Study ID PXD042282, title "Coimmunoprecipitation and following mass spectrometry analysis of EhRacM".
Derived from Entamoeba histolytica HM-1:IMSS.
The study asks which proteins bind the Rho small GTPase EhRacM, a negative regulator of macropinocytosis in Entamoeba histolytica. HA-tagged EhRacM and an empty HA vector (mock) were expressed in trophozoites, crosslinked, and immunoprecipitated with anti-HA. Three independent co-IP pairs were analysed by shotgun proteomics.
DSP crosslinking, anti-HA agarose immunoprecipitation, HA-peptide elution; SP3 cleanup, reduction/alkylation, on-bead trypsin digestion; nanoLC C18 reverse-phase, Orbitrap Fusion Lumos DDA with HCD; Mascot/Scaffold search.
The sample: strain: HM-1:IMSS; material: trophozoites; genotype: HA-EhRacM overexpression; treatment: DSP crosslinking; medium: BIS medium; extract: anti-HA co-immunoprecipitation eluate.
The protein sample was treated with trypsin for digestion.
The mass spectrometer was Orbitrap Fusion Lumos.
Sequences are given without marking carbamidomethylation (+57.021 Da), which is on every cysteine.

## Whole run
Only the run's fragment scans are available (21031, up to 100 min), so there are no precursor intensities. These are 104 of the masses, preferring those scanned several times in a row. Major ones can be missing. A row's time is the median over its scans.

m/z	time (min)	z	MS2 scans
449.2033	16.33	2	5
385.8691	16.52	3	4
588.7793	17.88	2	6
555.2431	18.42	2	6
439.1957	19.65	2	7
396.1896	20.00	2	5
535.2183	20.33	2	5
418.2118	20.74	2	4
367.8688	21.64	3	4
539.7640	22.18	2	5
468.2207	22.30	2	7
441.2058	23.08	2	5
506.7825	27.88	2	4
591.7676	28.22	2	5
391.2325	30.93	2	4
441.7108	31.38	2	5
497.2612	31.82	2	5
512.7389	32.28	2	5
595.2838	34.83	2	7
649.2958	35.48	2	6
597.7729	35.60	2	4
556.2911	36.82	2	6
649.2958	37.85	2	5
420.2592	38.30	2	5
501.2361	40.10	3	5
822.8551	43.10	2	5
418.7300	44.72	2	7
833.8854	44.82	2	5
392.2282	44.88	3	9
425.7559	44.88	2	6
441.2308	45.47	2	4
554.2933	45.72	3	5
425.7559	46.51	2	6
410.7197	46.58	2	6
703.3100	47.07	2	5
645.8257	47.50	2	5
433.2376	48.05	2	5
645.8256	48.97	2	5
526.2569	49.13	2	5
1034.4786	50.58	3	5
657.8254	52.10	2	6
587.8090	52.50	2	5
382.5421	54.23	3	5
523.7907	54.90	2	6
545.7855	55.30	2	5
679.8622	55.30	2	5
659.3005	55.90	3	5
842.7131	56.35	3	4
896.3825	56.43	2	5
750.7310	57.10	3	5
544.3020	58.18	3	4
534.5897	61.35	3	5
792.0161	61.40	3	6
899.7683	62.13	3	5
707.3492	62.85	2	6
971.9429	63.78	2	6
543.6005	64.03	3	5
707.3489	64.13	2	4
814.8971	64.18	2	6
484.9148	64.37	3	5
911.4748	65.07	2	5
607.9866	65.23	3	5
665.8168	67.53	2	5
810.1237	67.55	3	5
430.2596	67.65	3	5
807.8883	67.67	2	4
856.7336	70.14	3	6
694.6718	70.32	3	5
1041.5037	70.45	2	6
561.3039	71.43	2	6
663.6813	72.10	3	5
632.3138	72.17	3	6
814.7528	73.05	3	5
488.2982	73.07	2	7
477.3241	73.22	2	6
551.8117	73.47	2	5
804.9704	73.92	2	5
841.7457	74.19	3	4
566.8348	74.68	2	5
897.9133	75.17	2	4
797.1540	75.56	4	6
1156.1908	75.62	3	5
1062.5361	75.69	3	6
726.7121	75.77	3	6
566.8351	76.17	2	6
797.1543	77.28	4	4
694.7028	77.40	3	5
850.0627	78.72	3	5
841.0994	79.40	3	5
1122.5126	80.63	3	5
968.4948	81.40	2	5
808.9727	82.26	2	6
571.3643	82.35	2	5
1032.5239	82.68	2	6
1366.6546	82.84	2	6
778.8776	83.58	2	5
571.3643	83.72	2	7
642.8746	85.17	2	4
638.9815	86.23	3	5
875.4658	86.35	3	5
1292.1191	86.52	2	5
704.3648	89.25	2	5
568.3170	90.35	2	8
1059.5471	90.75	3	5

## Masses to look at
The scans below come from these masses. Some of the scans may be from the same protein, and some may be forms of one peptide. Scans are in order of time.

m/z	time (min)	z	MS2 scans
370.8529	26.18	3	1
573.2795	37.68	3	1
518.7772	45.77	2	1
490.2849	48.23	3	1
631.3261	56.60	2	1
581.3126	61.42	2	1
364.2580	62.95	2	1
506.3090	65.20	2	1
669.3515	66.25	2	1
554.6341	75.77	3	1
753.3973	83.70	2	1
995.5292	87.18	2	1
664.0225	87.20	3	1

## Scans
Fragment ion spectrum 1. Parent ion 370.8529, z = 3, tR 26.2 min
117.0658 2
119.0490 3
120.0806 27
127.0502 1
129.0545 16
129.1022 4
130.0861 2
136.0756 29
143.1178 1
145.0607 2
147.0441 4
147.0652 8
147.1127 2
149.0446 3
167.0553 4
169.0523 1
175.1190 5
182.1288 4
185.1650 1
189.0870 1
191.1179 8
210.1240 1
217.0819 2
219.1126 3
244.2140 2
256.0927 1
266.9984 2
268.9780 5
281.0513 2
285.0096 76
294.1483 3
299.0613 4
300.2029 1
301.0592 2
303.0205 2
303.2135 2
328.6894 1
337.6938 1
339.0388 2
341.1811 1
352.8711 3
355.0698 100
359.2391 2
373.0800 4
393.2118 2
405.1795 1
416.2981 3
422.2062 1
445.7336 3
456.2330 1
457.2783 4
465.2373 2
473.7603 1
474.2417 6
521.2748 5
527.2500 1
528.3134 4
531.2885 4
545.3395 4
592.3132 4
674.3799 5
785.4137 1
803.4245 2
Best match: YGSEEELKR 0.99
From: arginine--tRNA ligase (EHI_127020, C4LWX7)
Assigned peaks: [(136.0756, "Imm-Y"), (175.1190, "y(1)"), (303.2135, "y(2)"), (328.6894, "y(5)-18^2"), (337.6938, "y(5)^2"), (393.2118, "y(6)-18^2"), (416.2981, "y(3)"), (445.7336, "y(7)^2"), (465.2373, "y(8)-18^2"), (474.2417, "y(8)^2"), (528.3134, "y(4)-17"), (545.3395, "y(4)"), (674.3799, "y(5)"), (785.4137, "y(6)-18"), (803.4245, "y(6)")]

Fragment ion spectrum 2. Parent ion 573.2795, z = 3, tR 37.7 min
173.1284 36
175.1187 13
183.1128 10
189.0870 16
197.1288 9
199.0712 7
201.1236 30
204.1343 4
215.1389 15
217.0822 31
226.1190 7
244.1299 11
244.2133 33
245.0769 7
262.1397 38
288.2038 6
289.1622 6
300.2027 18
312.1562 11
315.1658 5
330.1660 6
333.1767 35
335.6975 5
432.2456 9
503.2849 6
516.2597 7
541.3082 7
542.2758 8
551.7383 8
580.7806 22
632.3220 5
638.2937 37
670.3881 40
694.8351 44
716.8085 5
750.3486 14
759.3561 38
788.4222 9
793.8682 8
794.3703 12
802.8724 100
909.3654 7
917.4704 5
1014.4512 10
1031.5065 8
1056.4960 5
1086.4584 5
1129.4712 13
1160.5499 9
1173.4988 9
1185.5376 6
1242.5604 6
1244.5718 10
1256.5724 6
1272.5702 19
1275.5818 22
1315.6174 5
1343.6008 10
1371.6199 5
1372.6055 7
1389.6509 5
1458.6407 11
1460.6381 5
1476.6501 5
Best match: ISEIDENEREAVADK 0.99
From: arginine--tRNA ligase (EHI_127020, C4LWX7)
Assigned peaks: [(173.1284, "a(2)"), (183.1128, "b(2)-18"), (189.0870, "internal-SE-28"), (199.0712, "internal-SE-18"), (201.1236, "b(2)"), (217.0822, "internal-SE"), (244.1299, "y(2)-18"), (245.0769, "internal-DE"), (262.1397, "y(2)"), (312.1562, "b(3)-18"), (315.1658, "y(3)-18"), (330.1660, "b(3)"), (333.1767, "y(3)"), (432.2456, "y(4)"), (503.2849, "y(5)"), (516.2597, "y(9)^2"), (580.7806, "y(10)^2"), (632.3220, "y(6)"), (638.2937, "y(11)^2"), (694.8351, "y(12)^2"), (750.3486, "y(13)-18^2"), (759.3561, "y(13)^2"), (788.4222, "y(7)"), (793.8682, "y(14)-18^2"), (794.3703, "y(14)-18^2 13C"), (802.8724, "y(14)^2"), (917.4704, "y(8)"), (1031.5065, "y(9)"), (1160.5499, "y(10)"), (1275.5818, "y(11)")]

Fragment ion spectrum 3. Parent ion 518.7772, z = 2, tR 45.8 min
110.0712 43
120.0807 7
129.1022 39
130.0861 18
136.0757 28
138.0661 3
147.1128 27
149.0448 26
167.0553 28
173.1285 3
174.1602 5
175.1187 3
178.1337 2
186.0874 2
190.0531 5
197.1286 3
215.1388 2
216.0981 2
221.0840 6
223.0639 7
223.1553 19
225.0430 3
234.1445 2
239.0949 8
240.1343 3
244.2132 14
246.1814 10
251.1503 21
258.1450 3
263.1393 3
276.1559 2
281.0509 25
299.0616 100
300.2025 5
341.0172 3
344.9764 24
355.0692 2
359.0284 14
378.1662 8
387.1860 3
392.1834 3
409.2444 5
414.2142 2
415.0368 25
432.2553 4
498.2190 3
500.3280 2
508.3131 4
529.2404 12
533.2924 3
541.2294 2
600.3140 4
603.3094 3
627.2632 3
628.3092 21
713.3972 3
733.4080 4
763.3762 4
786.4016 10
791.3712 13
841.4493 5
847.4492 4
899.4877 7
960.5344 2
Best match: HLYDVYVK 0.99
From: arginine--tRNA ligase (EHI_127020, C4LWX7)
Assigned peaks: [(110.0712, "Imm-H"), (129.1022, "y(1)-18"), (130.0861, "y(1)-17"), (136.0757, "Imm-Y"), (147.1128, "y(1)"), (223.1553, "a(2)"), (246.1814, "y(2)"), (251.1503, "b(2)"), (378.1662, "internal-YDV"), (387.1860, "b(6)-18^2"), (392.1834, "internal-LYD"), (409.2444, "y(3)"), (414.2142, "b(3)"), (508.3131, "y(4)"), (529.2404, "b(4)"), (541.2294, "internal-YDVY"), (600.3140, "a(5)"), (628.3092, "b(5)"), (763.3762, "a(6)"), (786.4016, "y(6)"), (791.3712, "b(6)"), (899.4877, "y(7)")]

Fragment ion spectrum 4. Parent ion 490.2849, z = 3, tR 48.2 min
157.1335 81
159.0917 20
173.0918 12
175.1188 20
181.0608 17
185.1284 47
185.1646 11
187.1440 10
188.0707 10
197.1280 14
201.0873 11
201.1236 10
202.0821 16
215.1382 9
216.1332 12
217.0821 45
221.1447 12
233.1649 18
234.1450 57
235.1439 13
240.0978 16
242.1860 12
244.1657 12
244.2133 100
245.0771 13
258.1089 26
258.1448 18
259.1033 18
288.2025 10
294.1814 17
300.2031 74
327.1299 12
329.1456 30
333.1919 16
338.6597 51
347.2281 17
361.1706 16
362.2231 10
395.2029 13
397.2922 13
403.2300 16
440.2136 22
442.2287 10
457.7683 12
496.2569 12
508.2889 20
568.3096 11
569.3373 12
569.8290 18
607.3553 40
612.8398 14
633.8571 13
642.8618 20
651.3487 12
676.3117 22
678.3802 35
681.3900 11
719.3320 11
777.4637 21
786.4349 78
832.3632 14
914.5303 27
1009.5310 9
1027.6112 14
Best match: LAEQIKPNDIISK 0.99
From: arginine--tRNA ligase (EHI_127020, C4LWX7)
Assigned peaks: [(157.1335, "a(2)"), (185.1284, "b(2)"), (216.1332, "y(2)-18"), (234.1450, "y(2)"), (327.1299, "internal-PND"), (329.1456, "internal-AEQ"), (347.2281, "y(3)"), (440.2136, "internal-PNDI"), (442.2287, "b(4)"), (457.7683, "y(8)^2"), (569.3373, "y(10)-18^2"), (569.8290, "y(10)-17^2"), (633.8571, "y(11)-18^2"), (642.8618, "y(11)^2"), (678.3802, "y(12)^2"), (786.4349, "y(7)"), (914.5303, "y(8)"), (1009.5310, "b(9)"), (1027.6112, "y(9)")]

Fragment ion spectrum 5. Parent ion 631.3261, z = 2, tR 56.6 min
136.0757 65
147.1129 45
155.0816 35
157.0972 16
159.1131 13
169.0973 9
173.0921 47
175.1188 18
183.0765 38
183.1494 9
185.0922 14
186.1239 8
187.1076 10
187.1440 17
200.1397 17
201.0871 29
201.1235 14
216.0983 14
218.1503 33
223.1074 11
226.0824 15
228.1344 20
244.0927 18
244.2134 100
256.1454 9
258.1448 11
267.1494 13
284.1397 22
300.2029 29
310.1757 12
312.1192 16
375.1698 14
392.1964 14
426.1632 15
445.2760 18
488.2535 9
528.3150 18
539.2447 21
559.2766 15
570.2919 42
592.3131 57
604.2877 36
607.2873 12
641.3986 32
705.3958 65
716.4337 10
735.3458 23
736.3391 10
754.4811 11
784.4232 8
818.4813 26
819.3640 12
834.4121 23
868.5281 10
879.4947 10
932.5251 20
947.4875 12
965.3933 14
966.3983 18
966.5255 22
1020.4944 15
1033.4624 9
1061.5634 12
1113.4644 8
Best match: EAENLIM[Oxidation]NIAK 0.99
From: arginine--tRNA ligase (EHI_127020, C4LWX7)
Assigned peaks: [(147.1129, "y(1)"), (173.0921, "a(2)"), (183.0765, "b(2)-18"), (200.1397, "y(2)-18"), (201.0871, "b(2)"), (201.1235, "y(2)-17"), (218.1503, "y(2)"), (312.1192, "b(3)-18"), (375.1698, "internal-IM[Oxidation]N"), (426.1632, "b(4)-18"), (445.2760, "y(4)"), (488.2535, "internal-NLIM[Oxidation]"), (528.3150, "y(5)-64"), (539.2447, "b(5)-18"), (592.3131, "y(5)"), (641.3986, "y(6)-64"), (705.3958, "y(6)"), (754.4811, "y(7)-64"), (818.4813, "y(7)"), (868.5281, "y(8)-64"), (932.5251, "y(8)"), (1061.5634, "y(9)")]

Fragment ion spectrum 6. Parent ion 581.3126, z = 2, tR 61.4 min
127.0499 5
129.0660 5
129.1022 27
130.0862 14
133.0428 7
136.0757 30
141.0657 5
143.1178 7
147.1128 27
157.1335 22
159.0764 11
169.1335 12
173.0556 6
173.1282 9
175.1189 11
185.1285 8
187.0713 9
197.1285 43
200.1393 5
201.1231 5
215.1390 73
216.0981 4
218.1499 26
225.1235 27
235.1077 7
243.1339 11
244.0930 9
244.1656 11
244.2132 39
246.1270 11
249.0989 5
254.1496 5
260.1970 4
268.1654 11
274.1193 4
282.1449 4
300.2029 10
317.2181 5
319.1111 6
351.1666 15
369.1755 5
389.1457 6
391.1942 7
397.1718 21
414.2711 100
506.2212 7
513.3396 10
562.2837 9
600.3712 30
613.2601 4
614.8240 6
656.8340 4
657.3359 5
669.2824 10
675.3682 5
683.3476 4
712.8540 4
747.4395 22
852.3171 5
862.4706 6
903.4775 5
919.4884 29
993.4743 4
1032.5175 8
Best match: ELGDFSVPVAK 0.99
From: arginine--tRNA ligase (EHI_127020, C4LWX7)
Assigned peaks: [(129.1022, "y(1)-18"), (130.0862, "y(1)-17"), (147.1128, "y(1)"), (169.1335, "internal-VP-28"), (173.0556, "internal-GD"), (197.1285, "internal-VP"), (200.1393, "y(2)-18"), (201.1231, "y(2)-17"), (215.1390, "a(2)"), (218.1499, "y(2)"), (225.1235, "b(2)-18"), (235.1077, "internal-FS"), (243.1339, "b(2)"), (268.1654, "internal-PVA"), (282.1449, "b(3)-18"), (317.2181, "y(3)"), (397.1718, "b(4)-18"), (414.2711, "y(4)"), (513.3396, "y(5)"), (600.3712, "y(6)"), (747.4395, "y(7)"), (862.4706, "y(8)"), (919.4884, "y(9)")]
Probably co-isolated: ALNESPVEDLIGDKDK, charge 3, m/z 581.63; its peaks: b(2) 185.1285, y(5) 562.2837, y(6) 675.3682, y(8) 903.4775, y(9) 1032.5175

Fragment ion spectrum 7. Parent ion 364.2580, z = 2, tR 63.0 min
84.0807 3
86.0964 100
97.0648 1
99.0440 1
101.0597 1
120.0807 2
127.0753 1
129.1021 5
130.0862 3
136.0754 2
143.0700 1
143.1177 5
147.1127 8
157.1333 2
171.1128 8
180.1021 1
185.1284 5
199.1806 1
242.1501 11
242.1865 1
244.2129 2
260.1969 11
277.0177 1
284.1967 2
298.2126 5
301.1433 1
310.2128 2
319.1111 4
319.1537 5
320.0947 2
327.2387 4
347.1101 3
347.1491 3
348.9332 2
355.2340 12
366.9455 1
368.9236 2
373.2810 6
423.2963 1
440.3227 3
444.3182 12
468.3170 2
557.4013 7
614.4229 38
Best match: LGIALLK 0.99
From: arginine--tRNA ligase (EHI_127020, C4LWX7)
Assigned peaks: [(84.0807, "Imm-K-17"), (86.0964, "Imm-L/I"), (129.1021, "y(1)-18"), (130.0862, "y(1)-17"), (143.1177, "a(2)"), (147.1127, "y(1)"), (157.1333, "internal-IA-28"), (171.1128, "b(2)"), (185.1284, "internal-IA"), (242.1501, "internal-GIA"), (242.1865, "y(2)-18"), (260.1969, "y(2)"), (284.1967, "b(3)"), (298.2126, "internal-IAL"), (327.2387, "a(4)"), (355.2340, "b(4)"), (373.2810, "y(3)"), (440.3227, "a(5)"), (444.3182, "y(4)"), (468.3170, "b(5)"), (557.4013, "y(5)"), (614.4229, "y(6)")]

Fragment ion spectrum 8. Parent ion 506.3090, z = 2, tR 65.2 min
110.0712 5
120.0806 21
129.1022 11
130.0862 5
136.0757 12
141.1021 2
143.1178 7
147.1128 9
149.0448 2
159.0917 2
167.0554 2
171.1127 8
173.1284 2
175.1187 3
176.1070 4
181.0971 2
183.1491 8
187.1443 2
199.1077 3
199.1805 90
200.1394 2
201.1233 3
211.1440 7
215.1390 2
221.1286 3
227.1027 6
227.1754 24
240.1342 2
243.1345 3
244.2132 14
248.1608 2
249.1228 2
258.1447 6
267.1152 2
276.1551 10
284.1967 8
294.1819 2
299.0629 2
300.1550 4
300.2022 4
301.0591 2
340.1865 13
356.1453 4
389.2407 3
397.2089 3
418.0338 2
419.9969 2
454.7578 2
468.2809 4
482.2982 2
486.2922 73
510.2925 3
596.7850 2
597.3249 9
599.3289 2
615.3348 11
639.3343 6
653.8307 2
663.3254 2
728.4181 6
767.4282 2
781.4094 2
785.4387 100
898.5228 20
Best match: LLGLEPLEK 0.99
From: arginine--tRNA ligase (EHI_127020, C4LWX7)
Assigned peaks: [(129.1022, "y(1)-18"), (130.0862, "y(1)-17"), (143.1178, "internal-LG-28"), (147.1128, "y(1)"), (171.1127, "internal-LG"), (183.1491, "internal-PL-28"), (199.1077, "internal-EP-28"), (199.1805, "a(2)"), (211.1440, "internal-PL"), (215.1390, "internal-LE-28"), (227.1027, "internal-EP"), (227.1754, "b(2)"), (243.1345, "internal-LE"), (258.1447, "y(2)-18"), (276.1551, "y(2)"), (284.1967, "b(3)"), (300.1550, "internal-GLE"), (340.1865, "internal-LEP"), (389.2407, "y(3)"), (397.2089, "internal-GLEP"), (468.2809, "y(4)-18"), (486.2922, "y(4)"), (597.3249, "y(5)-18"), (615.3348, "y(5)"), (728.4181, "y(6)"), (767.4282, "y(7)-18"), (785.4387, "y(7)"), (898.5228, "y(8)")]

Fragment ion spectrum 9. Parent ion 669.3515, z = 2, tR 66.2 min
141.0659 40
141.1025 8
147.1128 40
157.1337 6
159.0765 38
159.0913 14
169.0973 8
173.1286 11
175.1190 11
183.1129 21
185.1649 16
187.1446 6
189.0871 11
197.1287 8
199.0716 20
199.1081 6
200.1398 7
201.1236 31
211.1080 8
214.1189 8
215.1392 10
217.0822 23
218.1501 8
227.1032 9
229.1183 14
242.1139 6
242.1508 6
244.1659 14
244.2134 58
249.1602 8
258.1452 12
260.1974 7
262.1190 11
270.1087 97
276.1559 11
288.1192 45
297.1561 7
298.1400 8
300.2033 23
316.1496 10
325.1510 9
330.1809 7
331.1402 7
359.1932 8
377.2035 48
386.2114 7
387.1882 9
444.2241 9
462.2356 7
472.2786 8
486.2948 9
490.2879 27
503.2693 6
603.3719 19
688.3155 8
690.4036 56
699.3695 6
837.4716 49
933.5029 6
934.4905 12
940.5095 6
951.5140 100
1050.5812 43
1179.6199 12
Best match: ASEVNFSLLTEK 0.99
From: arginine--tRNA ligase (EHI_127020, C4LWX7)
Assigned peaks: [(141.0659, "b(2)-18"), (147.1128, "y(1)"), (159.0765, "b(2)"), (173.1286, "internal-SL-28"), (183.1129, "internal-SL-18"), (187.1446, "internal-LT-28"), (189.0871, "internal-SE-28"), (197.1287, "internal-LT-18"), (199.0716, "internal-SE-18"), (201.1236, "internal-SL"), (211.1080, "internal-EV-18"), (214.1189, "internal-VN"), (215.1392, "internal-LT"), (217.0822, "internal-SE"), (229.1183, "internal-EV"), (258.1452, "y(2)-18"), (262.1190, "internal-NF"), (270.1087, "b(3)-18"), (276.1559, "y(2)"), (288.1192, "b(3)"), (298.1400, "internal-SEV-18"), (316.1496, "internal-SEV"), (359.1932, "y(3)-18"), (377.2035, "y(3)"), (387.1882, "b(4)"), (462.2356, "internal-NFSL"), (472.2786, "y(4)-18"), (490.2879, "y(4)"), (603.3719, "y(5)"), (690.4036, "y(6)"), (837.4716, "y(7)"), (933.5029, "y(8)-18"), (934.4905, "y(8)-17"), (951.5140, "y(8)"), (1050.5812, "y(9)"), (1179.6199, "y(10)")]

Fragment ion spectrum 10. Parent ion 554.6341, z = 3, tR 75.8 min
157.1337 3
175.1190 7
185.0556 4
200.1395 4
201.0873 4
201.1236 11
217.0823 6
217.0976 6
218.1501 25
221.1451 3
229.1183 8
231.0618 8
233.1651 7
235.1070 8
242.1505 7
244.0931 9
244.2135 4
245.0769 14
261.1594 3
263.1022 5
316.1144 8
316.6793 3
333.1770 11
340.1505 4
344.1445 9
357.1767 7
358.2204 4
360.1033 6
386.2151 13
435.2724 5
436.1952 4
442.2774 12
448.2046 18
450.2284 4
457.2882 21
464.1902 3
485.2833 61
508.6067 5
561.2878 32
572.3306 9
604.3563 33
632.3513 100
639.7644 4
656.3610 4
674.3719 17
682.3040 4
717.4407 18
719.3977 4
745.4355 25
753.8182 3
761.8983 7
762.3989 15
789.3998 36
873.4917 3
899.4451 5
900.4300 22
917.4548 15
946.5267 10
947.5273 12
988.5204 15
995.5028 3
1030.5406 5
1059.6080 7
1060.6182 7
Best match: RGTAVFLQDILDDAK 0.99
From: arginine--tRNA ligase (EHI_127020, C4LWX7)
Assigned peaks: [(200.1395, "y(2)-18"), (201.1236, "y(2)-17"), (218.1501, "y(2)"), (229.1183, "internal-DI"), (231.0618, "internal-DD"), (233.1651, "internal-FL-28"), (242.1505, "internal-LQ"), (244.0931, "internal-QD"), (261.1594, "internal-FL"), (316.6793, "b(6)^2"), (333.1770, "y(3)"), (344.1445, "internal-LDD"), (357.1767, "internal-LQD"), (358.2204, "a(4)"), (386.2151, "b(4)"), (448.2046, "y(4)"), (450.2284, "y(8)-18^2"), (457.2882, "a(5)"), (485.2833, "b(5)"), (561.2878, "y(5)"), (604.3563, "a(6)"), (632.3513, "b(6)"), (656.3610, "y(6)-18"), (674.3719, "y(6)"), (717.4407, "a(7)"), (745.4355, "b(7)"), (789.3998, "y(7)"), (873.4917, "b(8)"), (899.4451, "y(8)-18"), (900.4300, "y(8)-17"), (917.4548, "y(8)"), (988.5204, "b(9)"), (1030.5406, "y(9)")]
Probably co-isolated: FDDEALPDNHINLFHFIR, charge 4, m/z 554.03; its peaks: y(1) 175.1190, b(2) 263.1022, y(3) 435.2724, y(4) 572.3306, y(5) 719.3977, y(7) 946.5267, y(8) 1059.6080

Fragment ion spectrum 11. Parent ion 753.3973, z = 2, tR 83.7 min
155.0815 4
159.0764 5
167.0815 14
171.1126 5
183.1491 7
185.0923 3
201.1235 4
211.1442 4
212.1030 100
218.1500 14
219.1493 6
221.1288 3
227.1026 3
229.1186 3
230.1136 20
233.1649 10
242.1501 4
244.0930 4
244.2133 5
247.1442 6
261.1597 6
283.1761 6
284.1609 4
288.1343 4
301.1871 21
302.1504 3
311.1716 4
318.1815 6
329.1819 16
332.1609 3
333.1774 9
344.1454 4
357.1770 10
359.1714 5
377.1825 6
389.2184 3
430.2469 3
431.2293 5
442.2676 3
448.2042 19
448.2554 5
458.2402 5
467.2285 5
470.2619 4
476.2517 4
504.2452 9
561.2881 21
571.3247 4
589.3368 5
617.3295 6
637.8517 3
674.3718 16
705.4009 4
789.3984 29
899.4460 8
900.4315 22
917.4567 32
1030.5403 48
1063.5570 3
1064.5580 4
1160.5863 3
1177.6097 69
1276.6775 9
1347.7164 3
Relative to scan 10, the neutral mass is about 156.10 Da lighter. The peaks in common include that scan's y(2), y(3), y(4), y(5), y(6), y(7), y(8) and y(9). Moved by the same mass: scan 10's b(4) to 230.1136 (b(3) here), b(5) to 329.1819 (b(4) here), b(6) to 476.2517 (b(5) here), b(7) to 589.3368 (b(6) here).
Best match: GTAVFLQDILDDAK 0.99
From: arginine--tRNA ligase (EHI_127020, C4LWX7)
Assigned peaks: [(159.0764, "b(2)"), (171.1126, "internal-AV"), (201.1235, "y(2)-17"), (212.1030, "b(3)-18"), (218.1500, "y(2)"), (219.1493, "internal-VF-28"), (229.1186, "internal-DI"), (230.1136, "b(3)"), (233.1649, "internal-FL-28"), (242.1501, "internal-LQ"), (244.0930, "internal-QD"), (247.1442, "internal-VF"), (261.1597, "internal-FL"), (301.1871, "a(4)"), (311.1716, "b(4)-18"), (318.1815, "internal-AVF"), (329.1819, "b(4)"), (333.1774, "y(3)"), (344.1454, "internal-LDD"), (357.1770, "internal-LQD"), (389.2184, "internal-FLQ"), (448.2042, "y(4)"), (448.2554, "a(5)"), (458.2402, "b(5)-18"), (470.2619, "internal-LQDI"), (476.2517, "b(5)"), (504.2452, "internal-FLQD"), (561.2881, "y(5)"), (571.3247, "b(6)-18"), (589.3368, "b(6)"), (674.3718, "y(6)"), (789.3984, "y(7)"), (899.4460, "y(8)-18"), (900.4315, "y(8)-17"), (917.4567, "y(8)"), (1030.5403, "y(9)"), (1160.5863, "y(10)-17"), (1177.6097, "y(10)"), (1276.6775, "y(11)"), (1347.7164, "y(12)")]

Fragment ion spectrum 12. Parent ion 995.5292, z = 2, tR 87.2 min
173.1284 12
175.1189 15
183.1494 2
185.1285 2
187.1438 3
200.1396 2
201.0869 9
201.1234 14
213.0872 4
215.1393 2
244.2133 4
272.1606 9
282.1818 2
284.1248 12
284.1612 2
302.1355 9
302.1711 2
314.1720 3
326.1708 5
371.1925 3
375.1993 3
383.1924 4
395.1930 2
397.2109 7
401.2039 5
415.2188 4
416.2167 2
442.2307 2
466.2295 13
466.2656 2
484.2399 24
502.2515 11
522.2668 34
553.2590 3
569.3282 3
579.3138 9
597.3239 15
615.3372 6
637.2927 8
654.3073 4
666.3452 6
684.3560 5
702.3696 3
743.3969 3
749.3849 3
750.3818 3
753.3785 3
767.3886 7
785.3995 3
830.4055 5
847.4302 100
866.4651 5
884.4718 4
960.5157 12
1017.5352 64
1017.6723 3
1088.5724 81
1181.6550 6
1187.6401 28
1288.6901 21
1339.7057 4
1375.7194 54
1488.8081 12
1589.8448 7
Best match: SIAETISTVAGIPIDFAER 0.99
From: arginine--tRNA ligase (EHI_127020, C4LWX7)
Assigned peaks: [(173.1284, "a(2)"), (175.1189, "y(1)"), (185.1285, "internal-IA"), (187.1438, "internal-TI-28"), (201.0869, "internal-AE"), (201.1234, "b(2)"), (215.1393, "internal-TI"), (272.1606, "b(3)"), (284.1248, "internal-AET-18"), (284.1612, "internal-TIS-18"), (302.1355, "internal-AET"), (302.1711, "internal-TIS"), (314.1720, "internal-IAE"), (326.1708, "internal-PID"), (375.1993, "y(3)"), (383.1924, "b(4)-18"), (401.2039, "b(4)"), (415.2188, "internal-IAET"), (484.2399, "b(5)-18"), (502.2515, "b(5)"), (522.2668, "y(4)"), (597.3239, "b(6)-18"), (615.3372, "b(6)"), (637.2927, "y(5)"), (684.3560, "b(7)-18"), (702.3696, "b(7)"), (750.3818, "y(6)"), (785.3995, "b(8)-18"), (830.4055, "y(7)-17"), (847.4302, "y(7)"), (884.4718, "b(9)-18"), (960.5157, "y(8)"), (1017.5352, "y(9)"), (1088.5724, "y(10)"), (1187.6401, "y(11)"), (1288.6901, "y(12)"), (1375.7194, "y(13)"), (1488.8081, "y(14)"), (1589.8448, "y(15)")]

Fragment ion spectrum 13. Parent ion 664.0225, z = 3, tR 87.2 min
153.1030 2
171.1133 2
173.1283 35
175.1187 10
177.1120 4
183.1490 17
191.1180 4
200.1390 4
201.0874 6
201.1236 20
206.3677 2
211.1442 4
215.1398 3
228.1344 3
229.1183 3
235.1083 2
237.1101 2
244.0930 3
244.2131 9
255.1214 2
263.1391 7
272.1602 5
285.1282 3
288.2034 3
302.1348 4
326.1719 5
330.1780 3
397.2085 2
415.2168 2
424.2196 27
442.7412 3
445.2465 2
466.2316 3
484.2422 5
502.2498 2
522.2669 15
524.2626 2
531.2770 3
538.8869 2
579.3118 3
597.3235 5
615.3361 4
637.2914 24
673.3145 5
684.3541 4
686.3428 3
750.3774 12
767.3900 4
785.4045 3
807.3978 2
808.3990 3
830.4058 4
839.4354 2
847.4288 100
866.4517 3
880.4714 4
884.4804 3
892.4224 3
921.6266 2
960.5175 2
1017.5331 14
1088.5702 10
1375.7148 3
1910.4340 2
The same neutral mass as scan 12, at another charge and at about the same time. Recurring here: scan 12's y(4), y(5), y(6), y(7), y(8), y(9), y(10) and y(13).
Best match: SIAETISTVAGIPIDFAER 0.99
From: arginine--tRNA ligase (EHI_127020, C4LWX7)
Assigned peaks: [(171.1133, "internal-VA"), (173.1283, "a(2)"), (175.1187, "y(1)"), (183.1490, "internal-IP-28"), (201.0874, "internal-AE"), (201.1236, "b(2)"), (211.1442, "internal-IP"), (215.1398, "internal-TI"), (228.1344, "internal-VAG"), (229.1183, "internal-ID"), (272.1602, "b(3)"), (302.1348, "internal-AET"), (326.1719, "internal-PID"), (415.2168, "y(7)-18^2"), (424.2196, "y(7)^2"), (484.2422, "b(5)-18"), (502.2498, "b(5)"), (522.2669, "y(4)"), (597.3235, "b(6)-18"), (615.3361, "b(6)"), (637.2914, "y(5)"), (673.3145, "internal-PIDFAE"), (684.3541, "b(7)-18"), (750.3774, "y(6)"), (785.4045, "b(8)-18"), (830.4058, "y(7)-17"), (847.4288, "y(7)"), (884.4804, "b(9)-18"), (960.5175, "y(8)"), (1017.5331, "y(9)"), (1088.5702, "y(10)"), (1375.7148, "y(13)")]

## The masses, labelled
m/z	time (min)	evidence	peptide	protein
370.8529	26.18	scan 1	YGSEEELKR	arginine--tRNA ligase (C4LWX7)
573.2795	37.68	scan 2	ISEIDENEREAVADK	arginine--tRNA ligase (C4LWX7)
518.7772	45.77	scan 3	HLYDVYVK	arginine--tRNA ligase (C4LWX7)
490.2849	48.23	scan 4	LAEQIKPNDIISK	arginine--tRNA ligase (C4LWX7)
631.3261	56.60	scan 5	EAENLIM[Oxidation]NIAK	arginine--tRNA ligase (C4LWX7)
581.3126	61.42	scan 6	ELGDFSVPVAK	arginine--tRNA ligase (C4LWX7)
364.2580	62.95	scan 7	LGIALLK	arginine--tRNA ligase (C4LWX7)
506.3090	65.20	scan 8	LLGLEPLEK	arginine--tRNA ligase (C4LWX7)
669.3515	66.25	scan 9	ASEVNFSLLTEK	arginine--tRNA ligase (C4LWX7)
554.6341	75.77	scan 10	RGTAVFLQDILDDAK	arginine--tRNA ligase (C4LWX7)
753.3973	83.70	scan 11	GTAVFLQDILDDAK	arginine--tRNA ligase (C4LWX7)
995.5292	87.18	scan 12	SIAETISTVAGIPIDFAER	arginine--tRNA ligase (C4LWX7)
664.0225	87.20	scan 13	SIAETISTVAGIPIDFAER	arginine--tRNA ligase (C4LWX7)

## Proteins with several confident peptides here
- Scans 1, 2, 3, 4, 5, 6, 7, 8, 9, 10, 11, 12 and 13: 12 peptides of arginine--tRNA ligase (EHI_127020, C4LWX7). These scans cover residues 8-26, 35-45, 64-76, 180-188, 193-200, 298-304, 377-391, 405-419, 477-499 and 564-572 of its 573 residues.